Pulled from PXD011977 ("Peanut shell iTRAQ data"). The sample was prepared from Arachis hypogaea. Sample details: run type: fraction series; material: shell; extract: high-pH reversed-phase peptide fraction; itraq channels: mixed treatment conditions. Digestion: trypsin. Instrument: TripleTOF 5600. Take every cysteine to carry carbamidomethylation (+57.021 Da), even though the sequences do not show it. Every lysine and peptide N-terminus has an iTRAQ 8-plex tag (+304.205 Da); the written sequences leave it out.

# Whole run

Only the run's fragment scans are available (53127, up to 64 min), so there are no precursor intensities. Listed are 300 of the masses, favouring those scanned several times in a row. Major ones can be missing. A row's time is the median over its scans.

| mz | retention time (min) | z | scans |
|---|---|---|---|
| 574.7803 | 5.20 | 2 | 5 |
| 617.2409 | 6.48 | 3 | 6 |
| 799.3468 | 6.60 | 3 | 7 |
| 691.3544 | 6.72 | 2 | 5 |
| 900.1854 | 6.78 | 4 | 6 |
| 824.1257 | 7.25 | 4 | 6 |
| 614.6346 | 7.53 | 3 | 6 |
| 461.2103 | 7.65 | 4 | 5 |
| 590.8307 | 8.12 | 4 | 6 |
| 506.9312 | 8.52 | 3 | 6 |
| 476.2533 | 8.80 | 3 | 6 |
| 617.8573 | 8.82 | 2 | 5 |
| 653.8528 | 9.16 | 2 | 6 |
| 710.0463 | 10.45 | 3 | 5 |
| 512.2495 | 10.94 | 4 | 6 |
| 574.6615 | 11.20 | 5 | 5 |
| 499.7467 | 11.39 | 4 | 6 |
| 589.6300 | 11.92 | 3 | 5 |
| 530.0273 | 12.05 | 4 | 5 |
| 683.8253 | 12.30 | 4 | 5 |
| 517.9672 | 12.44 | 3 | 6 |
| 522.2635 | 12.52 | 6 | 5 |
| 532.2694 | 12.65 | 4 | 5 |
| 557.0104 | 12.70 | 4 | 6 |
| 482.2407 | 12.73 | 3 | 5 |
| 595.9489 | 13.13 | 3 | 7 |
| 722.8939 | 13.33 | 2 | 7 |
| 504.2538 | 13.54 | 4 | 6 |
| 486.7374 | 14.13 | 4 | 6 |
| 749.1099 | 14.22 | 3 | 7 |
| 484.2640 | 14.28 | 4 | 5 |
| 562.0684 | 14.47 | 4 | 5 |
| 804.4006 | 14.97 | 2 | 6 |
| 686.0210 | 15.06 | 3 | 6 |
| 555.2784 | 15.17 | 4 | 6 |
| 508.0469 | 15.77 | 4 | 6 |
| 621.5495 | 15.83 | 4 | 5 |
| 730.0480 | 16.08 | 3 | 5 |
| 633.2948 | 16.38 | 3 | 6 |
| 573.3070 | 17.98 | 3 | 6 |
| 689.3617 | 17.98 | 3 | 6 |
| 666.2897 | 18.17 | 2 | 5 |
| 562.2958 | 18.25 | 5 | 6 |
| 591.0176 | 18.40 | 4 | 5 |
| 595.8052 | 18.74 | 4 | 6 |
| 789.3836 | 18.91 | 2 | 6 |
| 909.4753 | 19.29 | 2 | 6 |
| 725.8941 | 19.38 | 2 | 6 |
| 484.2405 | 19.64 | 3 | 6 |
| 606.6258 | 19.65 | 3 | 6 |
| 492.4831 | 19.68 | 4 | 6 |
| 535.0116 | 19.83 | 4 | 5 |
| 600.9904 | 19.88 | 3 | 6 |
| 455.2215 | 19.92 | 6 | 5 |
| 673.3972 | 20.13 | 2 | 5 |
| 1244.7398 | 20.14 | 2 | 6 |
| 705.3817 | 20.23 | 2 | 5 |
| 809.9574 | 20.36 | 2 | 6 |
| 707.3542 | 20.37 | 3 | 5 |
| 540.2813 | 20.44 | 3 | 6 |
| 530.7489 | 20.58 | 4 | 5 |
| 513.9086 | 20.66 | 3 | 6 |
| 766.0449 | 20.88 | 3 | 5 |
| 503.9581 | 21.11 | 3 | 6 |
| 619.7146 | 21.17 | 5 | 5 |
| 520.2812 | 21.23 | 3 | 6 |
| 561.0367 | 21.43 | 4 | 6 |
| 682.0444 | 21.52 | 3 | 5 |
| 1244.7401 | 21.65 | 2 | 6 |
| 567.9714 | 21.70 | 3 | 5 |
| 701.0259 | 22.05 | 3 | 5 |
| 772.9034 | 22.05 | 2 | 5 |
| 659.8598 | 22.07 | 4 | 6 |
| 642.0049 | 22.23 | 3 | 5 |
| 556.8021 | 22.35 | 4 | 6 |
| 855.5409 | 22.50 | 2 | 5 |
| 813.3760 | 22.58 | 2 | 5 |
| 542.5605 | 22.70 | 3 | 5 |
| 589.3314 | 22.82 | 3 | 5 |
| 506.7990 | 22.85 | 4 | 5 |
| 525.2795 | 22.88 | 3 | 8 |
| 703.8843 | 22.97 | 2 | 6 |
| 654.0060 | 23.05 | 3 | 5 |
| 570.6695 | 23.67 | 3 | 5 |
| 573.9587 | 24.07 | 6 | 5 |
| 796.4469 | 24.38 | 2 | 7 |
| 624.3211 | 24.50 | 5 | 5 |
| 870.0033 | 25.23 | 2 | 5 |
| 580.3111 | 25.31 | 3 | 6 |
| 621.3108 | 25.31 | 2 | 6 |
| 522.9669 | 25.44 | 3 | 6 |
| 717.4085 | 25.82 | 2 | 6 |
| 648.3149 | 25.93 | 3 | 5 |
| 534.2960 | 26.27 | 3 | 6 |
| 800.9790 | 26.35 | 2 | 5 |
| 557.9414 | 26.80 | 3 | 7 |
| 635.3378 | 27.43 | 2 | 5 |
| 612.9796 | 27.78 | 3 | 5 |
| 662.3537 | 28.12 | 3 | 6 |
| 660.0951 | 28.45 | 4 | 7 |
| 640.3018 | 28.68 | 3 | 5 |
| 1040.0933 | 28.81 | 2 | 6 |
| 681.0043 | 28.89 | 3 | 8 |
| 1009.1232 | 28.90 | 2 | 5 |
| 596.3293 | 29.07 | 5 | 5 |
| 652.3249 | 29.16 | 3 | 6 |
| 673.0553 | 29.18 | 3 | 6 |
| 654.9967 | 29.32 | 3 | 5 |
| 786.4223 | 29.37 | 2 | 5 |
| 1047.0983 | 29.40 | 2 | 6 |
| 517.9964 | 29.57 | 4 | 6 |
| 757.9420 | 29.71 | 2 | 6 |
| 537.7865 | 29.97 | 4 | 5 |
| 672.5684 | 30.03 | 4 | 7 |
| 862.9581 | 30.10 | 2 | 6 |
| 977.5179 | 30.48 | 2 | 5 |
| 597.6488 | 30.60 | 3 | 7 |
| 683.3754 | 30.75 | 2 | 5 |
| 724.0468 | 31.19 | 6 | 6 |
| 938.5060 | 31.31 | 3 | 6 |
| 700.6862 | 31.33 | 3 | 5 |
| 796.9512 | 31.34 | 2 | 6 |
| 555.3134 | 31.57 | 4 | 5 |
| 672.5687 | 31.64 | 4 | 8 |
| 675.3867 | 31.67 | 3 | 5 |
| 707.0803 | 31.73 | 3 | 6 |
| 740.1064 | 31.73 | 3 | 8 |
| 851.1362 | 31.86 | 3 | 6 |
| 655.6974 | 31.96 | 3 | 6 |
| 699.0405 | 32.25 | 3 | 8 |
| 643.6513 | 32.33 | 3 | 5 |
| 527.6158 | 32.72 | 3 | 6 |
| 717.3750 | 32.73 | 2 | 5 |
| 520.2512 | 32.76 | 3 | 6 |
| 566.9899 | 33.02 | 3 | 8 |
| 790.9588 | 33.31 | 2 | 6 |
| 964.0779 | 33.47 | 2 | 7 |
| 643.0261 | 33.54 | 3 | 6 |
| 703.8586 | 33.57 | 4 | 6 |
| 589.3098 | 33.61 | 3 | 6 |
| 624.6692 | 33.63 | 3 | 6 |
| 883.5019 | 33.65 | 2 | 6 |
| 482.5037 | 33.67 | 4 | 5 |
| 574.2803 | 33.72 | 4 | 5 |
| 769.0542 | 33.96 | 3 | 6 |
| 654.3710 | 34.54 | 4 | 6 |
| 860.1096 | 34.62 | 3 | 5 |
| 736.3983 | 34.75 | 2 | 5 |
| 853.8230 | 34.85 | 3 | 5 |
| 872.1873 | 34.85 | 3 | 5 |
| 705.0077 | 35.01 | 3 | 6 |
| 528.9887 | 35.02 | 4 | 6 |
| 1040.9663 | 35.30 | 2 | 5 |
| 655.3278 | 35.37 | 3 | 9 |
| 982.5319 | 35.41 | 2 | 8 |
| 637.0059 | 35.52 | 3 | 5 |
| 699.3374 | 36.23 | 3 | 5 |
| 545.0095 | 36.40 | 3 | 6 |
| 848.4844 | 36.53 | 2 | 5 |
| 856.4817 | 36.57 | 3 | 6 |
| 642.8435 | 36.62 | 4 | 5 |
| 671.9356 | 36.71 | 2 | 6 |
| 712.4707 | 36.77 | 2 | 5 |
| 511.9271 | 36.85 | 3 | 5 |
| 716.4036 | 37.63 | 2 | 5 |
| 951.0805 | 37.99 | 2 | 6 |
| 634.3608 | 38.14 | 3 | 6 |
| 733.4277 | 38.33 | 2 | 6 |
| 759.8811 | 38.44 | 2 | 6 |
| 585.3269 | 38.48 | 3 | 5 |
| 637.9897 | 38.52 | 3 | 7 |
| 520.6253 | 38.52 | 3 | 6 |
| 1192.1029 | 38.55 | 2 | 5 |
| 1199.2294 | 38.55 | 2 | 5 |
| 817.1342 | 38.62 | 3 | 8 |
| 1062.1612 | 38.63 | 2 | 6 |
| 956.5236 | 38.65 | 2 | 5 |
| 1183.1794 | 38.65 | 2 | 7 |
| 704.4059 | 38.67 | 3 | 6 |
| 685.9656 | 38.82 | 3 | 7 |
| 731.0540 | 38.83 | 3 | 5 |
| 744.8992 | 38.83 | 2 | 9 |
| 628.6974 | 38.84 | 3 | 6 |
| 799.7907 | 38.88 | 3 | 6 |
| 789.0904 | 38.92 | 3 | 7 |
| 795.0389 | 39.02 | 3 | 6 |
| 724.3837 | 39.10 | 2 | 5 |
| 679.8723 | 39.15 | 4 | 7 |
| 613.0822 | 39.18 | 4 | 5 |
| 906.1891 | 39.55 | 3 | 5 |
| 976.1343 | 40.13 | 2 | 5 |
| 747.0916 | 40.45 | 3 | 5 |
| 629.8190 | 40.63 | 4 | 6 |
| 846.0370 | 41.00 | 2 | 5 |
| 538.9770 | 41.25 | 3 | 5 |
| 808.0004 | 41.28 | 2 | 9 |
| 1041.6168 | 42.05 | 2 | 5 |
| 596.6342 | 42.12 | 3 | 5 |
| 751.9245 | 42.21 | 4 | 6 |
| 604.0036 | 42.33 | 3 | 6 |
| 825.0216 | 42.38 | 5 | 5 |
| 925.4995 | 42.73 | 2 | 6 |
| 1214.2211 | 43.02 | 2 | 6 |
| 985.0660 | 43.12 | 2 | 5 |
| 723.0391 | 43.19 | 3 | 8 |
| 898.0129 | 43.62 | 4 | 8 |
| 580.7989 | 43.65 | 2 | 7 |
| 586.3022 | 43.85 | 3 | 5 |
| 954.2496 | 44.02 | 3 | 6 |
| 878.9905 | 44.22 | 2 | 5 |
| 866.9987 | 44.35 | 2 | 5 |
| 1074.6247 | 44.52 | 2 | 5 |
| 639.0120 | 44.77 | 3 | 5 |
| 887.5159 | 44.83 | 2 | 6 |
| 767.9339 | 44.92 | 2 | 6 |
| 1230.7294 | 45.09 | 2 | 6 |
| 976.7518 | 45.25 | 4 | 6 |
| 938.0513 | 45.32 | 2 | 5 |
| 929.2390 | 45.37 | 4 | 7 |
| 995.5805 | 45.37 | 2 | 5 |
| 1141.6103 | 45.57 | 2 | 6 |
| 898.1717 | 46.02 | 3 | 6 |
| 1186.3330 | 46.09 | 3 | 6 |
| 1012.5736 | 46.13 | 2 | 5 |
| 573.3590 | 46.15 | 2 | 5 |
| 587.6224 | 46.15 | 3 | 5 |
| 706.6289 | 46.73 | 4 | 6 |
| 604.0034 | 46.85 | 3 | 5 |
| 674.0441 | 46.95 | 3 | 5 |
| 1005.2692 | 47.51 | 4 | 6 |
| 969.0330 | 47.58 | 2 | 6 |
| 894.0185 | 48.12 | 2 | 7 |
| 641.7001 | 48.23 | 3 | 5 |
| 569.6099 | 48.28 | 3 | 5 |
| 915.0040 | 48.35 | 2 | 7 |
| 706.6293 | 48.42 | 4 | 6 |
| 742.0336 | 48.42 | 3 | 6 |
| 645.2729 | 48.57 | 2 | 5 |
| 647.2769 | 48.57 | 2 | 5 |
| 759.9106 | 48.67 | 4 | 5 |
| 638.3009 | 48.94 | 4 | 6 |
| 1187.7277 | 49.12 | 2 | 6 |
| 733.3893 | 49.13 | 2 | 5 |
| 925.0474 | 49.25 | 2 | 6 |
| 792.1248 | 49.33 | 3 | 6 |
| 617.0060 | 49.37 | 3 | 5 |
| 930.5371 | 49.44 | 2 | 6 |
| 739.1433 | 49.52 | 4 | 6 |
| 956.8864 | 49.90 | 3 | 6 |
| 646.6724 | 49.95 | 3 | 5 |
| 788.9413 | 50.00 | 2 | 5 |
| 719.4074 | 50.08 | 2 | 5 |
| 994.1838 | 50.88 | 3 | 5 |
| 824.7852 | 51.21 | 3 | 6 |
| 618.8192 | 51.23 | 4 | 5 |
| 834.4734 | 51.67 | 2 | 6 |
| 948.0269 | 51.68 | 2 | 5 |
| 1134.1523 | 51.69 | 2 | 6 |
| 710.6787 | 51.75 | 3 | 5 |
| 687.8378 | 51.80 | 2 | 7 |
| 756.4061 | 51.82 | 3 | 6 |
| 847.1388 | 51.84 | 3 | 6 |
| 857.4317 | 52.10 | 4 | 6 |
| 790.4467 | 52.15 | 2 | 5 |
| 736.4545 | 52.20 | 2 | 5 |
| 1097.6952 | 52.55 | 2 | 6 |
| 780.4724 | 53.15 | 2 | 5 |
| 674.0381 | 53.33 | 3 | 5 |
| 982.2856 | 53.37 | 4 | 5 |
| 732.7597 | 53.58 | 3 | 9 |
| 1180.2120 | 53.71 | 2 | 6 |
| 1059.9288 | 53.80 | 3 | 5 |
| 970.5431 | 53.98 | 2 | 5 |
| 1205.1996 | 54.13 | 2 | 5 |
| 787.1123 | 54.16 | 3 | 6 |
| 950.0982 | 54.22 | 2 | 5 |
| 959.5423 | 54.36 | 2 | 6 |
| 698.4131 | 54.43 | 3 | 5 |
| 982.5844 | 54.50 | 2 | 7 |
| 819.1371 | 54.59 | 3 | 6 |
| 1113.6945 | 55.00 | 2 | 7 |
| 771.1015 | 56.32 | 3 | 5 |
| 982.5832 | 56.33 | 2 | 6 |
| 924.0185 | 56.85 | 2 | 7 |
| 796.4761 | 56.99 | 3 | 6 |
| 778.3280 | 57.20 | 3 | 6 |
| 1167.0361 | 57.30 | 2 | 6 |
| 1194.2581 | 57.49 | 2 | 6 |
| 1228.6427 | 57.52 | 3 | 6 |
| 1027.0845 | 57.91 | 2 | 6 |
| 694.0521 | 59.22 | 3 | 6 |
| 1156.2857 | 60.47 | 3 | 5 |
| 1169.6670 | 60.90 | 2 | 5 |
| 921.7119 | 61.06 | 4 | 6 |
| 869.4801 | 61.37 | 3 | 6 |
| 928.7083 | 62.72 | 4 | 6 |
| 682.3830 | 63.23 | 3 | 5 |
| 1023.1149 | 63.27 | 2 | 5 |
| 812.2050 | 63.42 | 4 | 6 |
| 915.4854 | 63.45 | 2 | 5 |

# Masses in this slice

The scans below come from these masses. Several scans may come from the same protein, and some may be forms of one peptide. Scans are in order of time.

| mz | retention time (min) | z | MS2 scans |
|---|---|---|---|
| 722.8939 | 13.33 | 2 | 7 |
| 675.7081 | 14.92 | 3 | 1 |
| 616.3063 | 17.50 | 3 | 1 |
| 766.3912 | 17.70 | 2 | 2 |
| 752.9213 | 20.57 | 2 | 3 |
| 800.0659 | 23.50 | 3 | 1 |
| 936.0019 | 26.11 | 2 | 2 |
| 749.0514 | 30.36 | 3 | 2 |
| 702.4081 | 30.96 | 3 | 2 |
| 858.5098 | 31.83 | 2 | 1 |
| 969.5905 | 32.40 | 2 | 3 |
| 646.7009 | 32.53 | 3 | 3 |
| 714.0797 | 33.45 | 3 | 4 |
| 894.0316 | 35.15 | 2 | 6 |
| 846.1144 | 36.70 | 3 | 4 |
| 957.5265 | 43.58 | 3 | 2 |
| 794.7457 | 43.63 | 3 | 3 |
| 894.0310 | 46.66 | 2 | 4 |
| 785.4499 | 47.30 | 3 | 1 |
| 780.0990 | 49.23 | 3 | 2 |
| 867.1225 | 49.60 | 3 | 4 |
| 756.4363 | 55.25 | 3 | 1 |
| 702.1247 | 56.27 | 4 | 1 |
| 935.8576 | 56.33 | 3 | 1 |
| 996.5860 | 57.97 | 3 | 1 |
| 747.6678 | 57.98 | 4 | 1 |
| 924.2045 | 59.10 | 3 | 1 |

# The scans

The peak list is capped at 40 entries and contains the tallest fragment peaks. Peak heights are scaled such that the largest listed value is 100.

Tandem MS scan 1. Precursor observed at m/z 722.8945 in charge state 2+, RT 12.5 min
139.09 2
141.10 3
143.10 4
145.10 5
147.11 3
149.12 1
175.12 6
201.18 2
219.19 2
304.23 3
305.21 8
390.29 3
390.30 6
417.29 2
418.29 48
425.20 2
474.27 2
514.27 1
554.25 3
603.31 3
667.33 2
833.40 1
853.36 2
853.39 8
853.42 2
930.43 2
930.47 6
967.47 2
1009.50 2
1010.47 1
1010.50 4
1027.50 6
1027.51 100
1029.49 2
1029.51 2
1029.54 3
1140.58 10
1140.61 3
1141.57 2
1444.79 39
Proposed peptide: IPPTEEIADR
Certainty: 99%
Annotation:
* 175.12 = y1
* 305.21 = cleaved tag
* 390.30 = a1
* 418.29 = b1
* 425.20 = internal PPTE
* 474.27 = y4
* 554.25 = internal PPTEE
* 603.31 = y5
* 667.33 = internal PPTEEI
* 833.40 = y7
* 930.47 = y8
* 1009.50 = y9-H2O
* 1010.47 = y9-NH3
* 1027.51 = y9

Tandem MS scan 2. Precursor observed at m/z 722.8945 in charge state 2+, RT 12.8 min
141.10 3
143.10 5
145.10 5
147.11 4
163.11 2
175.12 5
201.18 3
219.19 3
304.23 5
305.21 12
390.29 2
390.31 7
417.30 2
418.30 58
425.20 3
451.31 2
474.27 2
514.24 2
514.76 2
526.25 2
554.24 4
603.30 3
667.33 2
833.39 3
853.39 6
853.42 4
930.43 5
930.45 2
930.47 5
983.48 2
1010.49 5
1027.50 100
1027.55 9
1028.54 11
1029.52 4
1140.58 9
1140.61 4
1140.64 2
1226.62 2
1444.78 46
The same precursor as scan 1 and at about the same time. The peaks in common include scan 1's b1, y1, y7, y8 and y9.
Proposed peptide: IPPTEEIADR
Certainty: 99%
Annotation:
* 175.12 = y1
* 305.21 = cleaved tag
* 418.30 = b1
* 425.20 = internal PPTE
* 554.24 = internal PPTEE
* 667.33 = internal PPTEEI
* 833.39 = y7
* 930.45 = y8
* 1027.50 = y9
* 1444.78 = precursor

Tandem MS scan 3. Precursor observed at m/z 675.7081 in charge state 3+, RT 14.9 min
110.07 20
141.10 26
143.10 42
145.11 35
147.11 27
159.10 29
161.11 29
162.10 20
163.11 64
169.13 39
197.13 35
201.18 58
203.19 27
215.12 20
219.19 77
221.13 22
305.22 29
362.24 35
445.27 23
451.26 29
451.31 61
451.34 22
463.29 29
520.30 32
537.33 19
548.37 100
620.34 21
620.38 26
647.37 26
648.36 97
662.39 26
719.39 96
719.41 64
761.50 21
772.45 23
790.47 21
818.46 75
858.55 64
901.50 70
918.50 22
Proposed peptide: GTGQAVTFTPVNPK
Certainty: 90%
Annotation:
* 305.22 = cleaved tag
* 362.24 = b1
* 445.27 = b2-H2O
* 463.29 = b2
* 520.30 = b3
* 548.37 = y2
* 648.36 = b4
* 719.41 = b5
* 818.46 = b6
* 858.55 = y5
* 901.50 = b7-H2O

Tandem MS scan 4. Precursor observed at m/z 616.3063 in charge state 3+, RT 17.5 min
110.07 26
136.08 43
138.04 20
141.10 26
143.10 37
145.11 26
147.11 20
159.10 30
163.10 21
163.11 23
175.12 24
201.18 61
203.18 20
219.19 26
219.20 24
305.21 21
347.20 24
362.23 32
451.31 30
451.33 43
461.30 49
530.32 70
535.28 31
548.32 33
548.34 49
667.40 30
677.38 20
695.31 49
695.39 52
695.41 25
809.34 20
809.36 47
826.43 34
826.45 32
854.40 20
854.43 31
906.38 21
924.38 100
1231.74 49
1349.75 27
Proposed peptide: no reliable match

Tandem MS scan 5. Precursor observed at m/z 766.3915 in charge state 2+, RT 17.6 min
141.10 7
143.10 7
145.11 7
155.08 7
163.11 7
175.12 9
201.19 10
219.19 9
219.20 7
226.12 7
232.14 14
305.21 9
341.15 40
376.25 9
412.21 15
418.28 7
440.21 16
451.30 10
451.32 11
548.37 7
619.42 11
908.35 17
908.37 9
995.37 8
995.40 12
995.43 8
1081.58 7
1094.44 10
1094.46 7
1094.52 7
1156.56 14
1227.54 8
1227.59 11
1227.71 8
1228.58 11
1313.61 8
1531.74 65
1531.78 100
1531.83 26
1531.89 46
Proposed peptide: AGEFFQSAQSR
Certainty: 60%
Annotation:
* 175.12 = y1
* 376.25 = b1
* 1156.56 = y10
* 1531.78 = precursor

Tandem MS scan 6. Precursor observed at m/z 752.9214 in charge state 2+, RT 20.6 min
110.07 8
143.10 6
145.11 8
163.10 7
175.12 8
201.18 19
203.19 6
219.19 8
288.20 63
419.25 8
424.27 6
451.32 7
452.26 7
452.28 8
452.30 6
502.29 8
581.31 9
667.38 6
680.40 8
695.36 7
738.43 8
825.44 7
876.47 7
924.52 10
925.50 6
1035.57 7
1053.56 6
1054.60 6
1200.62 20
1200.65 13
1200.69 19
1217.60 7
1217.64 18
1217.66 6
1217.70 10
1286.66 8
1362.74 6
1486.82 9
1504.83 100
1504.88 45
Proposed peptide: FEVSHVVDLR
Certainty: 99%
Annotation:
* 110.07 = Imm-H
* 175.12 = y1
* 288.20 = y2
* 452.28 = b1
* 502.29 = y4
* 680.40 = b3
* 738.43 = y6
* 924.52 = y8
* 1035.57 = y9-H2O
* 1053.56 = y9
* 1217.64 = b8
* 1504.83 = precursor

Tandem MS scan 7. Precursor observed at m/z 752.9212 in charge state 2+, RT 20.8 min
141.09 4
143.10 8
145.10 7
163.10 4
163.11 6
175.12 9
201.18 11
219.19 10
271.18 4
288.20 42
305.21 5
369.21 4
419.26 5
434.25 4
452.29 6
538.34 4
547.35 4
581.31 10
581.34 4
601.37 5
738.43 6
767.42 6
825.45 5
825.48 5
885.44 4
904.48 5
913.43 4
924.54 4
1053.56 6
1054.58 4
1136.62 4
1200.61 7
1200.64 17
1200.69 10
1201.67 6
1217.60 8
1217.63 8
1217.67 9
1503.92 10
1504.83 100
Same precursor as scan 6 and at about the same time. Shared peaks include scan 6's b1, b8, y1, y2, y6, y8 and y9.
Proposed peptide: FEVSHVVDLR
Certainty: 99%
Annotation:
* 175.12 = y1
* 271.18 = y2-NH3
* 288.20 = y2
* 305.21 = cleaved tag
* 452.29 = b1
* 581.31 = b2
* 601.37 = y5
* 738.43 = y6
* 767.42 = b4
* 825.45 = y7
* 904.48 = b5
* 924.54 = y8
* 1053.56 = y9
* 1217.63 = b8
* 1504.83 = precursor

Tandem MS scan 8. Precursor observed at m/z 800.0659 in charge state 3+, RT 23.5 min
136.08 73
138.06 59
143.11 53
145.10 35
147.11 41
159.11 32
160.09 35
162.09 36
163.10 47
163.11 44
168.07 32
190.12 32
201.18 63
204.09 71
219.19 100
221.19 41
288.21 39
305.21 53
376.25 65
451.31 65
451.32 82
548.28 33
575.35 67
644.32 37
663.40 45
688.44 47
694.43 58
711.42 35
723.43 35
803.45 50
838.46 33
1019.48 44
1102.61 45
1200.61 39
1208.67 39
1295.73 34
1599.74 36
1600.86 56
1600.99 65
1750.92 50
Proposed peptide: no reliable match

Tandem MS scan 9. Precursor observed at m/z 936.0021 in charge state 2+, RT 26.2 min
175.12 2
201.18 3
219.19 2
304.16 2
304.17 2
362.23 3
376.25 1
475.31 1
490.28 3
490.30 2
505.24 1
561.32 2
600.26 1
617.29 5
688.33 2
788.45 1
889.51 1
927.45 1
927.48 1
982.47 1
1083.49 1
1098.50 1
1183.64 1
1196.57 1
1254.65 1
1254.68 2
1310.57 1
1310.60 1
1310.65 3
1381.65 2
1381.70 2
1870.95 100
Proposed peptide: GQAGGLTFFAPSEER
Certainty: 99%
Annotation:
* 175.12 = y1
* 304.16 = y2
* 362.23 = b1
* 490.28 = b2
* 561.32 = b3
* 600.26 = y5-NH3
* 617.29 = y5
* 688.33 = y6
* 788.45 = b6
* 889.51 = b7
* 927.48 = precursor-NH3²⁺
* 982.47 = y8
* 1183.64 = b9
* 1254.68 = b10
* 1310.65 = y12
* 1381.70 = y13

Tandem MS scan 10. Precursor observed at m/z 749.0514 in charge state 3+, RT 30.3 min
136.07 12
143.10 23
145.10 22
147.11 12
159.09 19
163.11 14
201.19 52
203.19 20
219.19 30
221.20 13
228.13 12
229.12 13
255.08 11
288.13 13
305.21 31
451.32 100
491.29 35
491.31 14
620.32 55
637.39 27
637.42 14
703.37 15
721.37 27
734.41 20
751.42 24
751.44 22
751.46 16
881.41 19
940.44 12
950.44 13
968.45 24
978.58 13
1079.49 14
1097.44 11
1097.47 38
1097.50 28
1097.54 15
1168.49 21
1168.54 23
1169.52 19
Proposed peptide: WETCSEAVNINWK
Certainty: 99%
Annotation:
* 159.09 = Imm-W
* 228.13 = internal NI
* 305.21 = cleaved tag
* 451.32 = y1
* 491.29 = b1
* 620.32 = b2
* 637.39 = y2
* 703.37 = b3-H2O
* 721.37 = b3
* 734.41 = y3-NH3
* 751.44 = y3
* 881.41 = b4
* 940.44 = a5
* 950.44 = b5-H2O
* 968.45 = b5
* 978.58 = y5
* 1079.49 = b6-H2O
* 1097.50 = b6
* 1168.54 = b7

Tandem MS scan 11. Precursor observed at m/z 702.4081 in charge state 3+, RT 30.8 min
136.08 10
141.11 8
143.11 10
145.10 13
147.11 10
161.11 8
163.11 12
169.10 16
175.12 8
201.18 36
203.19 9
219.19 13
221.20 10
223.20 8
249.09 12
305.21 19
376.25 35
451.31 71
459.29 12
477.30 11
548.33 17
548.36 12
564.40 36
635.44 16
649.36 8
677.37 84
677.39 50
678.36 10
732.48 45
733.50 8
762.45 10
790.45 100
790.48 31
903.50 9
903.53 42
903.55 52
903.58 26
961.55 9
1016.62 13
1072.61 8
Proposed peptide: ATAELLLGADNPAIK
Certainty: 99%
Annotation:
* 376.25 = b1
* 451.31 = y1
* 459.29 = b2-H2O
* 477.30 = b2
* 548.33 = b3
* 564.40 = y2
* 635.44 = y3
* 677.37 = b4
* 732.48 = y4
* 790.45 = b5
* 903.55 = b6
* 961.55 = y6
* 1016.62 = b7
* 1072.61 = y8-NH3

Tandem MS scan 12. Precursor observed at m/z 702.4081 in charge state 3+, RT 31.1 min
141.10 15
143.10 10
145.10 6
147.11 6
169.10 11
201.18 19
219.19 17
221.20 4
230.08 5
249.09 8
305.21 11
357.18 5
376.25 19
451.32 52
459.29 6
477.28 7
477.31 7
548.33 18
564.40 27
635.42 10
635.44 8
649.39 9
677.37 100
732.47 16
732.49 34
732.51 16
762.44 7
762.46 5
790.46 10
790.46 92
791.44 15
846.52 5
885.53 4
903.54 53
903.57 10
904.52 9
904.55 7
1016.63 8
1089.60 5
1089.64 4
Same precursor as scan 11 and at about the same time. Recurring here: that scan's b4, b5, b6, b7, y1, y2, y3 and y4.
Proposed peptide: ATAELLLGADNPAIK
Certainty: 99%
Annotation:
* 141.10 = internal PA-CO
* 169.10 = internal PA
* 305.21 = cleaved tag
* 357.18 = internal LGAD
* 376.25 = b1
* 451.32 = y1
* 459.29 = b2-H2O
* 477.31 = b2
* 548.33 = b3
* 564.40 = y2
* 635.44 = y3
* 649.39 = y10-H2O²⁺
* 677.37 = b4
* 732.49 = y4
* 762.46 = a5
* 790.46 = b5
* 846.52 = y5
* 885.53 = b6-H2O
* 903.54 = b6
* 1016.63 = b7
* 1089.60 = y8

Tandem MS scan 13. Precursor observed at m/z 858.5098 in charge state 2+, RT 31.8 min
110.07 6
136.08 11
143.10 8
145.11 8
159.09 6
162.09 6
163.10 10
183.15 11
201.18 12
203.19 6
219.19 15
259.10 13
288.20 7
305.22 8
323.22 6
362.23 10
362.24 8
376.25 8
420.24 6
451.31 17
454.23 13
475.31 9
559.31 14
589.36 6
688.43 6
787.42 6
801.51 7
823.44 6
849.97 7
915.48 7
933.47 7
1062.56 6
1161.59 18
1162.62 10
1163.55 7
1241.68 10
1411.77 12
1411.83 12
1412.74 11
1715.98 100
Proposed peptide: GINVIQIDEAALR
Certainty: 99%
Annotation:
* 288.20 = y2
* 362.23 = b1
* 475.31 = b2
* 559.31 = y5
* 589.36 = b3
* 688.43 = b4
* 787.42 = y7
* 801.51 = b5
* 849.97 = precursor-NH3²⁺
* 915.48 = y8
* 1241.68 = y11
* 1411.77 = b11-NH3
* 1715.98 = precursor

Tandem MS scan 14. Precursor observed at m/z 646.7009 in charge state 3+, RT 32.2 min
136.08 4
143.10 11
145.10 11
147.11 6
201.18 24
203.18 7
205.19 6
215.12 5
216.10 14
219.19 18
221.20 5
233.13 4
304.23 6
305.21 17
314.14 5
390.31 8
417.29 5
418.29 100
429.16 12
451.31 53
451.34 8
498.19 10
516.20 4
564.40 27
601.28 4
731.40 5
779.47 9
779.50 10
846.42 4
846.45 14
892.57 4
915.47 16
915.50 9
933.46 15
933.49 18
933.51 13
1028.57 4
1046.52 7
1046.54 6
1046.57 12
Proposed peptide: LPTDDSLLSQIK
Certainty: 99%
Annotation:
* 216.10 = internal SQ
* 305.21 = cleaved tag
* 390.31 = a1
* 418.29 = b1
* 429.16 = internal PTDD
* 451.31 = y1
* 516.20 = internal PTDDS
* 564.40 = y2
* 779.50 = y4
* 846.45 = b5
* 892.57 = y5
* 915.47 = b6-H2O
* 933.49 = b6
* 1028.57 = b7-H2O
* 1046.57 = b7

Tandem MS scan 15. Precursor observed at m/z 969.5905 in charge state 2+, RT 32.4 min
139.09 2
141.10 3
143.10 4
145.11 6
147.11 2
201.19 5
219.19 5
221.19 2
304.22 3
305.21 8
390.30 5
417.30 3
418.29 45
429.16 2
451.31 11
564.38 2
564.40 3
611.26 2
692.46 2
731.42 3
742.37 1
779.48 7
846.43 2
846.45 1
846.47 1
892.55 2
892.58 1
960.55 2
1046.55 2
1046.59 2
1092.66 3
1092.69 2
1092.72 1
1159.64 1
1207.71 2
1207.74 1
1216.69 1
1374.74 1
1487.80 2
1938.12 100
Same neutral mass as scan 14, at another charge and at about the same time. The peaks in common include scan 14's b1, b5, b7, y1, y2 and y5.
Proposed peptide: LPTDDSLLSQIK
Certainty: 99%
Annotation:
* 390.30 = a1
* 418.29 = b1
* 429.16 = internal PTDD
* 451.31 = y1
* 564.40 = y2
* 692.46 = y3
* 731.42 = b4
* 779.48 = y4
* 846.45 = b5
* 892.58 = y5
* 960.55 = precursor-H2O²⁺
* 1046.55 = b7
* 1092.69 = y7
* 1159.64 = b8
* 1207.71 = y8
* 1374.74 = b10
* 1487.80 = b11
* 1938.12 = precursor

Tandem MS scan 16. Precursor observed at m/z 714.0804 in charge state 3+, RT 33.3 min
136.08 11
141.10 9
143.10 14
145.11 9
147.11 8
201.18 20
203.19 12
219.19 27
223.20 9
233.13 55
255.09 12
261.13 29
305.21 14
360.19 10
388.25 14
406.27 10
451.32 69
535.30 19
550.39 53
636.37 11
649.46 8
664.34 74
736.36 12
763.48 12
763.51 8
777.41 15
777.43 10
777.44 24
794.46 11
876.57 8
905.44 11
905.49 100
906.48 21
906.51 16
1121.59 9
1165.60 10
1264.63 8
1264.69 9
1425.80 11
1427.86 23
Proposed peptide: TEELQPYVLNVVK
Certainty: 99%
Annotation:
* 261.13 = internal PY
* 305.21 = cleaved tag
* 360.19 = internal PYV
* 406.27 = b1
* 451.32 = y1
* 535.30 = b2
* 550.39 = y2
* 649.46 = y3
* 664.34 = b3
* 763.51 = y4
* 777.43 = b4
* 794.46 = y11-H2O²⁺
* 876.57 = y5
* 905.49 = b5
* 1165.60 = b7
* 1264.69 = b8

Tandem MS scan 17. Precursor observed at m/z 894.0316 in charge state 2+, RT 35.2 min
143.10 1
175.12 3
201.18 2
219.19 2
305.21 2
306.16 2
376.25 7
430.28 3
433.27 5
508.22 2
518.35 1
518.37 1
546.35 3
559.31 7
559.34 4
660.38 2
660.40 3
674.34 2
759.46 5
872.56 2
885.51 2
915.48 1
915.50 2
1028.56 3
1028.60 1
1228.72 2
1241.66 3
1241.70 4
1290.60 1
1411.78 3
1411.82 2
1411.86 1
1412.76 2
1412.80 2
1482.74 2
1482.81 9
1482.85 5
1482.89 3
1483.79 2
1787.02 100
Against scan 13, this peptide measures about 71.04 Da heavier. The peaks in common include scan 13's y5 and y11. Shifted by that mass: that scan's b1 to 433.27 (b2 here), b2 to 546.35 (b3 here), b3 to 660.40 (b4 here), b5 to 872.56 (b6 here).
Proposed peptide: AGINVIQIDEAALR
Certainty: 99%
Annotation:
* 175.12 = y1
* 305.21 = cleaved tag
* 376.25 = b1
* 430.28 = y4
* 433.27 = b2
* 518.37 = a3
* 546.35 = b3
* 559.31 = y5
* 660.40 = b4
* 674.34 = y6
* 759.46 = b5
* 872.56 = b6
* 885.51 = precursor-NH3²⁺
* 915.50 = y8
* 1028.56 = y9
* 1228.72 = b9
* 1241.70 = y11
* 1411.78 = y13
* 1482.81 = b12-NH3
* 1787.02 = precursor

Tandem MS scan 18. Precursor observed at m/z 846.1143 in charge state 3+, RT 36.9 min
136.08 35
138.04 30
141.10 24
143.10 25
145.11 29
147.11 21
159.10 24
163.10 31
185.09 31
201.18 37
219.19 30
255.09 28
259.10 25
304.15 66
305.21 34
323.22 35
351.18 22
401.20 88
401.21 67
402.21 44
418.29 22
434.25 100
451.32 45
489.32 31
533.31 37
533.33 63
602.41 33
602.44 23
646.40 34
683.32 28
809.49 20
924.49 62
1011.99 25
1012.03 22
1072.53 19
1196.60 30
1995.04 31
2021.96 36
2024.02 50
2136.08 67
Proposed peptide: EVIYDYGPVPNRWEIPPST
Certainty: 90%
Annotation:
* 136.08 = Imm-Y
* 304.15 = y3
* 305.21 = cleaved tag
* 401.20 = y4
* 434.25 = b1
* 533.31 = b2
* 646.40 = b3
* 683.32 = internal PNRWE
* 924.49 = b5
* 1011.99 = b14²⁺
* 1196.60 = y10
* 2136.08 = b15

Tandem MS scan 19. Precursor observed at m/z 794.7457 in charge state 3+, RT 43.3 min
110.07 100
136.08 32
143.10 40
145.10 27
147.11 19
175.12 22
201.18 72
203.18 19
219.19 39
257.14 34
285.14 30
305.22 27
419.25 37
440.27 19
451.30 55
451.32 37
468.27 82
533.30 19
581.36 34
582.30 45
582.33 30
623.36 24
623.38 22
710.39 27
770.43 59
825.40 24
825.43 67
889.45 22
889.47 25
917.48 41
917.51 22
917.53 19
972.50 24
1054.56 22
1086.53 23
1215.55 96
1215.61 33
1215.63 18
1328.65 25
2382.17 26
Proposed peptide: YLEDFNEIHFFGDK
Certainty: 99%
Annotation:
* 110.07 = Imm-H
* 136.08 = Imm-Y
* 451.32 = y1
* 468.27 = b1
* 581.36 = b2
* 623.36 = y3
* 710.39 = b3
* 770.43 = y4
* 825.43 = b4
* 917.51 = y5
* 972.50 = b5
* 1054.56 = y6
* 1086.53 = b6
* 1215.61 = b7
* 1328.65 = b8

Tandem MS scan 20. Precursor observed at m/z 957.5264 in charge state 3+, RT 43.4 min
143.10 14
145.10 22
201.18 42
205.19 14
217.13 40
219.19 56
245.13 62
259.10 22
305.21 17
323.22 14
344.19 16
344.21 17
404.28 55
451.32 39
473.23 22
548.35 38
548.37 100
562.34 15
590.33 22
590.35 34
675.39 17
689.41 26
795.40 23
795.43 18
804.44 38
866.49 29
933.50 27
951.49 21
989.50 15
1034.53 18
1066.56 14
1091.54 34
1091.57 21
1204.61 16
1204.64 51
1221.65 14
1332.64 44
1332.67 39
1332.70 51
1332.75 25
Proposed peptide: VGEVDETGLQPFVESLASCPK
Certainty: 99%
Annotation:
* 217.13 = internal PF-CO
* 245.13 = internal PF
* 305.21 = cleaved tag
* 404.28 = b1
* 451.32 = y1
* 548.37 = y2
* 590.35 = b3
* 689.41 = b4
* 795.43 = y4
* 804.44 = b5
* 866.49 = y5
* 933.50 = b6
* 951.49 = precursor-H2O³⁺
* 1034.53 = b7
* 1091.54 = b8
* 1204.64 = b9
* 1332.70 = b10

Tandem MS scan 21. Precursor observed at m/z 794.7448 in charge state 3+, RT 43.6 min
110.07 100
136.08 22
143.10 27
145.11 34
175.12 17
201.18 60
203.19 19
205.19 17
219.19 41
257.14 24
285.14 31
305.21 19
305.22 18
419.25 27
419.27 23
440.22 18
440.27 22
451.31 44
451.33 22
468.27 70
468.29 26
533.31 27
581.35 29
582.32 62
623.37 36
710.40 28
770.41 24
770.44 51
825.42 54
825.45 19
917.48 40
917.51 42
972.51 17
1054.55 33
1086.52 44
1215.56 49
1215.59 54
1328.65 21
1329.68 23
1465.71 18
The same precursor as scan 19 and at about the same time. Recurring here: scan 19's b6, b7, b8, y1, y3, y4, y5 and y6.
Proposed peptide: YLEDFNEIHFFGDK
Certainty: 99%
Annotation:
* 110.07 = Imm-H
* 136.08 = Imm-Y
* 440.27 = a1
* 451.31 = y1
* 468.27 = b1
* 581.35 = b2
* 623.37 = y3
* 710.40 = b3
* 770.41 = y10-H2O²⁺
* 770.44 = y4
* 825.42 = b4
* 917.51 = y5
* 972.51 = b5
* 1054.55 = y6
* 1086.52 = b6
* 1215.59 = b7
* 1328.65 = b8
* 1465.71 = b9

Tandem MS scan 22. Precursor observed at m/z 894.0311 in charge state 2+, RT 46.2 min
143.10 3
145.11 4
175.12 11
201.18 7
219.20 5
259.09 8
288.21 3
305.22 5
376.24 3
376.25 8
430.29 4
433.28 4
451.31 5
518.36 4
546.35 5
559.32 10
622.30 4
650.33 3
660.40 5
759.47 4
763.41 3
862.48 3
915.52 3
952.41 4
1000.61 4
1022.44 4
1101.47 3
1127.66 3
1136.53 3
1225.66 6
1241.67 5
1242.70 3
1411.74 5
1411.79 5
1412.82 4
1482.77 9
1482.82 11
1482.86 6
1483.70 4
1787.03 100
Same precursor as scan 17, but 11 min later. Shared peaks include that scan's b2, b3, b4, b5, y1, y4, y5 and y13.
Proposed peptide: AGINVIQIDEAALR
Certainty: 99%
Annotation:
* 175.12 = y1
* 288.21 = y2
* 305.22 = cleaved tag
* 376.25 = b1
* 430.29 = y4
* 433.28 = b2
* 518.36 = a3
* 546.35 = b3
* 559.32 = y5
* 660.40 = b4
* 759.47 = b5
* 1000.61 = b7
* 1127.66 = y10
* 1241.67 = y11
* 1411.79 = y13
* 1482.82 = b12-NH3

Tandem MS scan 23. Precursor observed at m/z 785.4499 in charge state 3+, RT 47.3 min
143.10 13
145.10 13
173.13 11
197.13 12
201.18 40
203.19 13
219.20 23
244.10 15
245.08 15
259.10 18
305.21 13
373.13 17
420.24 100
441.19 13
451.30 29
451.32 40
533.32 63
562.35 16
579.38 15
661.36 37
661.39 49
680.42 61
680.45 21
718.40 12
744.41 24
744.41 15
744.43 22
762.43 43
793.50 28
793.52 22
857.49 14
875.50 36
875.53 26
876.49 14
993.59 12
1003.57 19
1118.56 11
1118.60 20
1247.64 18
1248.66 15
Proposed peptide: DIQTLQDELTVITQK via the M+1 peak
Certainty: 90%
Annotation:
* 305.21 = cleaved tag
* 373.13 = internal QDE
* 420.24 = b1
* 451.32 = y1
* 533.32 = b2
* 562.35 = y2-NH3
* 579.38 = y2
* 661.39 = b3
* 680.42 = y3
* 744.43 = b4-H2O
* 762.43 = b4
* 793.50 = y4
* 857.49 = b5-H2O
* 875.50 = b5
* 875.53 = y5-NH3
* 1003.57 = b6
* 1118.60 = b7
* 1247.64 = b8

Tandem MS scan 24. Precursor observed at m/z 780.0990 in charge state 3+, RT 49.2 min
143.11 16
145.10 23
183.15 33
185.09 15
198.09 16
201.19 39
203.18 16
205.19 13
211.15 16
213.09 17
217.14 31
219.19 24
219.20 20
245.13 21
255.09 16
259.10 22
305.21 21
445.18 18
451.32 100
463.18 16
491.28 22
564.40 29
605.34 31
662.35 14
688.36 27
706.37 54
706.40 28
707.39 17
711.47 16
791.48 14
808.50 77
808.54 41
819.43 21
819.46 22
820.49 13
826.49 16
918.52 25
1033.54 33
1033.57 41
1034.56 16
Proposed peptide: WNTIVDPLN[+0.9840]GDPFIK
Certainty: 70%
Alternatives: WNTIVDPLNGDPFIK via the M+1 peak, 15%
The extra dalton could be deamidation or an isotope peak.
Annotation, assuming the first:
* 451.32 = y1
* 564.40 = y2
* 605.34 = b2
* 688.36 = b3-H2O
* 711.47 = y3
* 808.54 = y4
* 819.46 = b4
* 918.52 = b5
* 1033.57 = b6

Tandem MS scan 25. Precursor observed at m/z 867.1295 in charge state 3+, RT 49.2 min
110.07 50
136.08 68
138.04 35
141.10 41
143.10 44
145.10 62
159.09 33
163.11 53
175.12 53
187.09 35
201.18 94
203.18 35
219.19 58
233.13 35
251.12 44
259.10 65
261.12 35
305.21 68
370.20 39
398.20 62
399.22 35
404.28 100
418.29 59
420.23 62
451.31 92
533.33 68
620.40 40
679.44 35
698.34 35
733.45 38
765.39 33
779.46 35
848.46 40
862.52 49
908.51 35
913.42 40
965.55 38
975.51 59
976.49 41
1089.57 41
Proposed peptide: DLPVMDITGSLDPYVEVK
Certainty: 90%
Annotation:
* 136.08 = Imm-Y
* 420.23 = b1
* 451.31 = y1
* 533.33 = b2
* 679.44 = y3
* 975.51 = b6

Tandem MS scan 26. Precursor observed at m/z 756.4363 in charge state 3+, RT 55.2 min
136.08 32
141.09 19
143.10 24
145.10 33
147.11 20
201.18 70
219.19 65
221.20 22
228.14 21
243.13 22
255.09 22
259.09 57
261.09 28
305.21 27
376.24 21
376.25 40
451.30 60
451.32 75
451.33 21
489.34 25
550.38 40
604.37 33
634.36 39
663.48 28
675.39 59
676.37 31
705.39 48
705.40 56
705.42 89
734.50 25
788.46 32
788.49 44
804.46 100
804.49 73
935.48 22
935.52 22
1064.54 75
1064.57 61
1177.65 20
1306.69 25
Proposed peptide: SELAVMELEVQALVK
Certainty: 99%
Annotation:
* 305.21 = cleaved tag
* 451.32 = y1
* 550.38 = y2
* 634.36 = b3
* 663.48 = y3
* 705.42 = b4
* 734.50 = y4
* 935.52 = b6
* 1064.57 = b7
* 1177.65 = b8
* 1306.69 = b9

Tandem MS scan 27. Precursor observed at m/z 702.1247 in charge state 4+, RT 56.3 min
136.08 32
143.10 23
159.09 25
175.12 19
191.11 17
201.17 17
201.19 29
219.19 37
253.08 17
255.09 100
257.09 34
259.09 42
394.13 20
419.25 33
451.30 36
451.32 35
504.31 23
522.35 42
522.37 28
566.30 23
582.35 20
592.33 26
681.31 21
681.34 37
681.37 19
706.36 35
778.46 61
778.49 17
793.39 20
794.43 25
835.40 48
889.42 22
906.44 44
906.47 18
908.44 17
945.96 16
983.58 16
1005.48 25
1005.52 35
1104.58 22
Proposed peptide: SEANEAVVLLYDDVFTNVAK
Certainty: 90%
Annotation:
* 136.08 = Imm-Y
* 451.32 = y1
* 522.35 = y2
* 592.33 = b3
* 706.36 = b4
* 835.40 = b5
* 889.42 = b6-NH3
* 906.44 = b6
* 983.58 = y6
* 1005.52 = b7
* 1104.58 = b8

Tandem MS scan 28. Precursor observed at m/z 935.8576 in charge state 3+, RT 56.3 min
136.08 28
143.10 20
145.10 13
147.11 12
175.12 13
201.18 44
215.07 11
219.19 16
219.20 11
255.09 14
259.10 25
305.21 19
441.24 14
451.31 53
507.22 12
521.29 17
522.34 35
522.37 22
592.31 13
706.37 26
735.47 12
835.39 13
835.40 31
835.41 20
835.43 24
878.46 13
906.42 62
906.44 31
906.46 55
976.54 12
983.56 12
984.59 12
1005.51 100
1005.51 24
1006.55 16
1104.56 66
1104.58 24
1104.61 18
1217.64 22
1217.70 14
The same neutral mass as scan 27, in a different charge state and at about the same time. Shared peaks include that scan's b4, b5, b6, b7 and b8.
Proposed peptide: SEANEAVVLLYDDVFTNVAK
Certainty: 99%
Annotation:
* 136.08 = Imm-Y
* 305.21 = cleaved tag
* 451.31 = y1
* 521.29 = b2
* 706.37 = b4
* 835.41 = b5
* 906.44 = b6
* 1005.51 = b7
* 1104.58 = b8

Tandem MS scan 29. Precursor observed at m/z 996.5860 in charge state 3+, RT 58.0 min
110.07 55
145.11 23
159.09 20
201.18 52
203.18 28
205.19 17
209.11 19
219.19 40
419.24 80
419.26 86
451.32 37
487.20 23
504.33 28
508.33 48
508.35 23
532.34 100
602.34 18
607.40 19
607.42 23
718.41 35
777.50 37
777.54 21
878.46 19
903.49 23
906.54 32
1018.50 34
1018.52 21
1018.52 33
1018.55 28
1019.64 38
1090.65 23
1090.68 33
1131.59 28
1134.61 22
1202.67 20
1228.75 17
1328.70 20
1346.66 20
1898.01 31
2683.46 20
Proposed peptide: NIWANDLAGSLSTLHALEGIVGK
Certainty: 99%
Annotation:
* 110.07 = Imm-H
* 159.09 = Imm-W
* 419.26 = b1
* 451.32 = y1
* 508.33 = y2
* 532.34 = b2
* 607.42 = y3
* 718.41 = b3
* 777.50 = y5
* 903.49 = b5
* 1018.52 = b6
* 1019.64 = y7
* 1090.68 = y8
* 1134.61 = b19²⁺
* 1202.67 = b8
* 1328.70 = b10-H2O
* 1898.01 = b15

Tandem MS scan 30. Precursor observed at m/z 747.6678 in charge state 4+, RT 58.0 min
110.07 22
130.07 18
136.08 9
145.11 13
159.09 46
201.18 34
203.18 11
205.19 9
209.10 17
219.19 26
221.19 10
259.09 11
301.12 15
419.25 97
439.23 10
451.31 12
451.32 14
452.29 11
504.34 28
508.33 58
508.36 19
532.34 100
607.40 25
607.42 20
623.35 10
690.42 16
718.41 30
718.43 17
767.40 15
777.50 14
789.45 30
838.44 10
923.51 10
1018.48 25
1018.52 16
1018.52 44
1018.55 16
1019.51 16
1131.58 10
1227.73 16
The same neutral mass as scan 29, at another charge and at about the same time. Recurring here: that scan's b2, b6, y1, y2 and y5.
Proposed peptide: NIWANDLAGSLSTLHALEGIVGK
Certainty: 90%
Annotation:
* 110.07 = Imm-H
* 159.09 = Imm-W
* 419.25 = b1
* 451.32 = y1
* 504.34 = a2
* 508.33 = y2
* 532.34 = b2
* 607.40 = y3
* 690.42 = a3
* 718.43 = b3
* 777.50 = y5
* 789.45 = b4
* 1018.52 = b6
* 1227.73 = y9

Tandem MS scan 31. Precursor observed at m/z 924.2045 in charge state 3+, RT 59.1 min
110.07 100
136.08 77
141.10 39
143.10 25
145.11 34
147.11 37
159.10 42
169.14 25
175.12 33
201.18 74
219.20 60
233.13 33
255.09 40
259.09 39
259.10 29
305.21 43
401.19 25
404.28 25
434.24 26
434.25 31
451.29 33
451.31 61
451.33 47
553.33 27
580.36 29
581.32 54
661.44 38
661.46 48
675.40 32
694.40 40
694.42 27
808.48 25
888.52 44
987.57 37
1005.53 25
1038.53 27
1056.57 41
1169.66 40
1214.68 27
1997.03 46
Proposed peptide: EFINFTLHYIADLDIPIK
Certainty: 90%
Annotation:
* 110.07 = Imm-H
* 136.08 = Imm-Y
* 305.21 = cleaved tag
* 434.25 = b1
* 451.31 = y1
* 553.33 = a2
* 581.32 = b2
* 661.46 = y3
* 694.40 = b3
* 1056.57 = b6
* 1169.66 = b7
* 1997.03 = b14

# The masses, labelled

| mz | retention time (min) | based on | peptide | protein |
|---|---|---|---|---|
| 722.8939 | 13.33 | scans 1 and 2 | IPPTEEIADR | 5-methyltetrahydropteroyltriglutamate--homocysteine S-methyltransferase (A0A445CSG3) |
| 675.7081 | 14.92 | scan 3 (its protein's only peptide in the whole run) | GTGQAVTFTPVNPK | Miraculin (A0A444YYM4) (rests on one peptide) |
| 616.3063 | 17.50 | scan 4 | unknown | - |
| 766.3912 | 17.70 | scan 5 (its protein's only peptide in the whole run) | AGEFFQSAQSR (uncertain) | V-type proton ATPase subunit a (A0A445A8H3), if the peptide is right (rests on one peptide) |
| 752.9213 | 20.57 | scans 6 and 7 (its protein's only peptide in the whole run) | FEVSHVVDLR | Legume lectin domain-containing protein (A0A444XSK8) (rests on one peptide) |
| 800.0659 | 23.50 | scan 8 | unknown | - |
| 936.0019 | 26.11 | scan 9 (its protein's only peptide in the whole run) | GQAGGLTFFAPSEER | Uncharacterized protein (A0A444YG83) (rests on one peptide) |
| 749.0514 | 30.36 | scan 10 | WETCSEAVNINWK | Carboxypeptidase (A0A445EN51) |
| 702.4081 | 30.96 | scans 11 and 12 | ATAELLLGADNPAIK | Aspartate aminotransferase (A0A445CWF5) |
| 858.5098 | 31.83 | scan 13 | GINVIQIDEAALR | 5-methyltetrahydropteroyltriglutamate--homocysteine S-methyltransferase (A0A445CSG3) |
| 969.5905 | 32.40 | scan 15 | LPTDDSLLSQIK | Eukaryotic translation initiation factor 5A (A0A445AZP6) |
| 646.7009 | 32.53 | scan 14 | LPTDDSLLSQIK | Eukaryotic translation initiation factor 5A (A0A445AZP6) |
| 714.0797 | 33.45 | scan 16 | TEELQPYVLNVVK | Aspartate aminotransferase (A0A445CWF5) |
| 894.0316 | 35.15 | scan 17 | AGINVIQIDEAALR | 5-methyltetrahydropteroyltriglutamate--homocysteine S-methyltransferase (A0A445CSG3) |
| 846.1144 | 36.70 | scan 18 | EVIYDYGPVPNRWEIPPST | Aldehyde dehydrogenase domain-containing protein (A0A445B037) |
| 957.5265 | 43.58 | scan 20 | VGEVDETGLQPFVESLASCPK | Aldehyde dehydrogenase domain-containing protein (A0A445B037) |
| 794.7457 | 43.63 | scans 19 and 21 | YLEDFNEIHFFGDK | Phosphomannomutase (A0A1N7TA48) |
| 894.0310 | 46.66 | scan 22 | AGINVIQIDEAALR | 5-methyltetrahydropteroyltriglutamate--homocysteine S-methyltransferase (A0A445CSG3) |
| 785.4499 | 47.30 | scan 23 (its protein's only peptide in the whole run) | DIQTLQDELTVITQK via the M+1 peak | Proton pump-interactor (A0A445BYS0) (rests on one peptide) |
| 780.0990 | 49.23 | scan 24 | WNTIVDPLN[+0.9840]GDPFIK (uncertain) | Aldehyde dehydrogenase domain-containing protein (A0A445B037) |
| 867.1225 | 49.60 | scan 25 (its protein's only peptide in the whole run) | DLPVMDITGSLDPYVEVK | C2 domain-containing protein (A0A445E1M6) (rests on one peptide) |
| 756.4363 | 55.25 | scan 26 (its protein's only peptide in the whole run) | SELAVMELEVQALVK | C2 domain-containing protein (A0A445DQI9) (rests on one peptide) |
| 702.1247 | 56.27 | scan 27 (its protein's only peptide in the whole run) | SEANEAVVLLYDDVFTNVAK | EF-hand domain-containing protein (A0A445CP21) (rests on one peptide) |
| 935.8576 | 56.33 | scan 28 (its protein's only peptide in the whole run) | SEANEAVVLLYDDVFTNVAK | EF-hand domain-containing protein (A0A445CP21) (rests on one peptide) |
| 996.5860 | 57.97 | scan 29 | NIWANDLAGSLSTLHALEGIVGK | 5-methyltetrahydropteroyltriglutamate--homocysteine S-methyltransferase (A0A445CSG3) |
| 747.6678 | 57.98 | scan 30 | NIWANDLAGSLSTLHALEGIVGK | 5-methyltetrahydropteroyltriglutamate--homocysteine S-methyltransferase (A0A445CSG3) |
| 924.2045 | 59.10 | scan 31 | EFINFTLHYIADLDIPIK | Phosphomannomutase (A0A1N7TA48) |

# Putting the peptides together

- Scans 1, 2, 13, 17, 22, 29 and 30: 4 peptides of 5-methyltetrahydropteroyltriglutamate--homocysteine S-methyltransferase (Ahy_A06g029153, A0A445CSG3). These scans cover residues 297-319, 597-610 and 705-714 of its 763 residues.
- Scans 11, 12 and 16: 2 peptides of Aspartate aminotransferase (Ahy_A06g030505, A0A445CWF5). These scans cover residues 93-105 and 139-153 of its 464 residues.
- Scans 18, 20 and 24: 3 peptides of Aldehyde dehydrogenase domain-containing protein (Ahy_B01g056972, A0A445B037). These scans cover residues 64-99 and 534-552 of its 552 residues.
- Scans 19, 21 and 31: 2 peptides of Phosphomannomutase (A0A1N7TA48). These scans cover residues 99-116 and 196-209 of its 247 residues.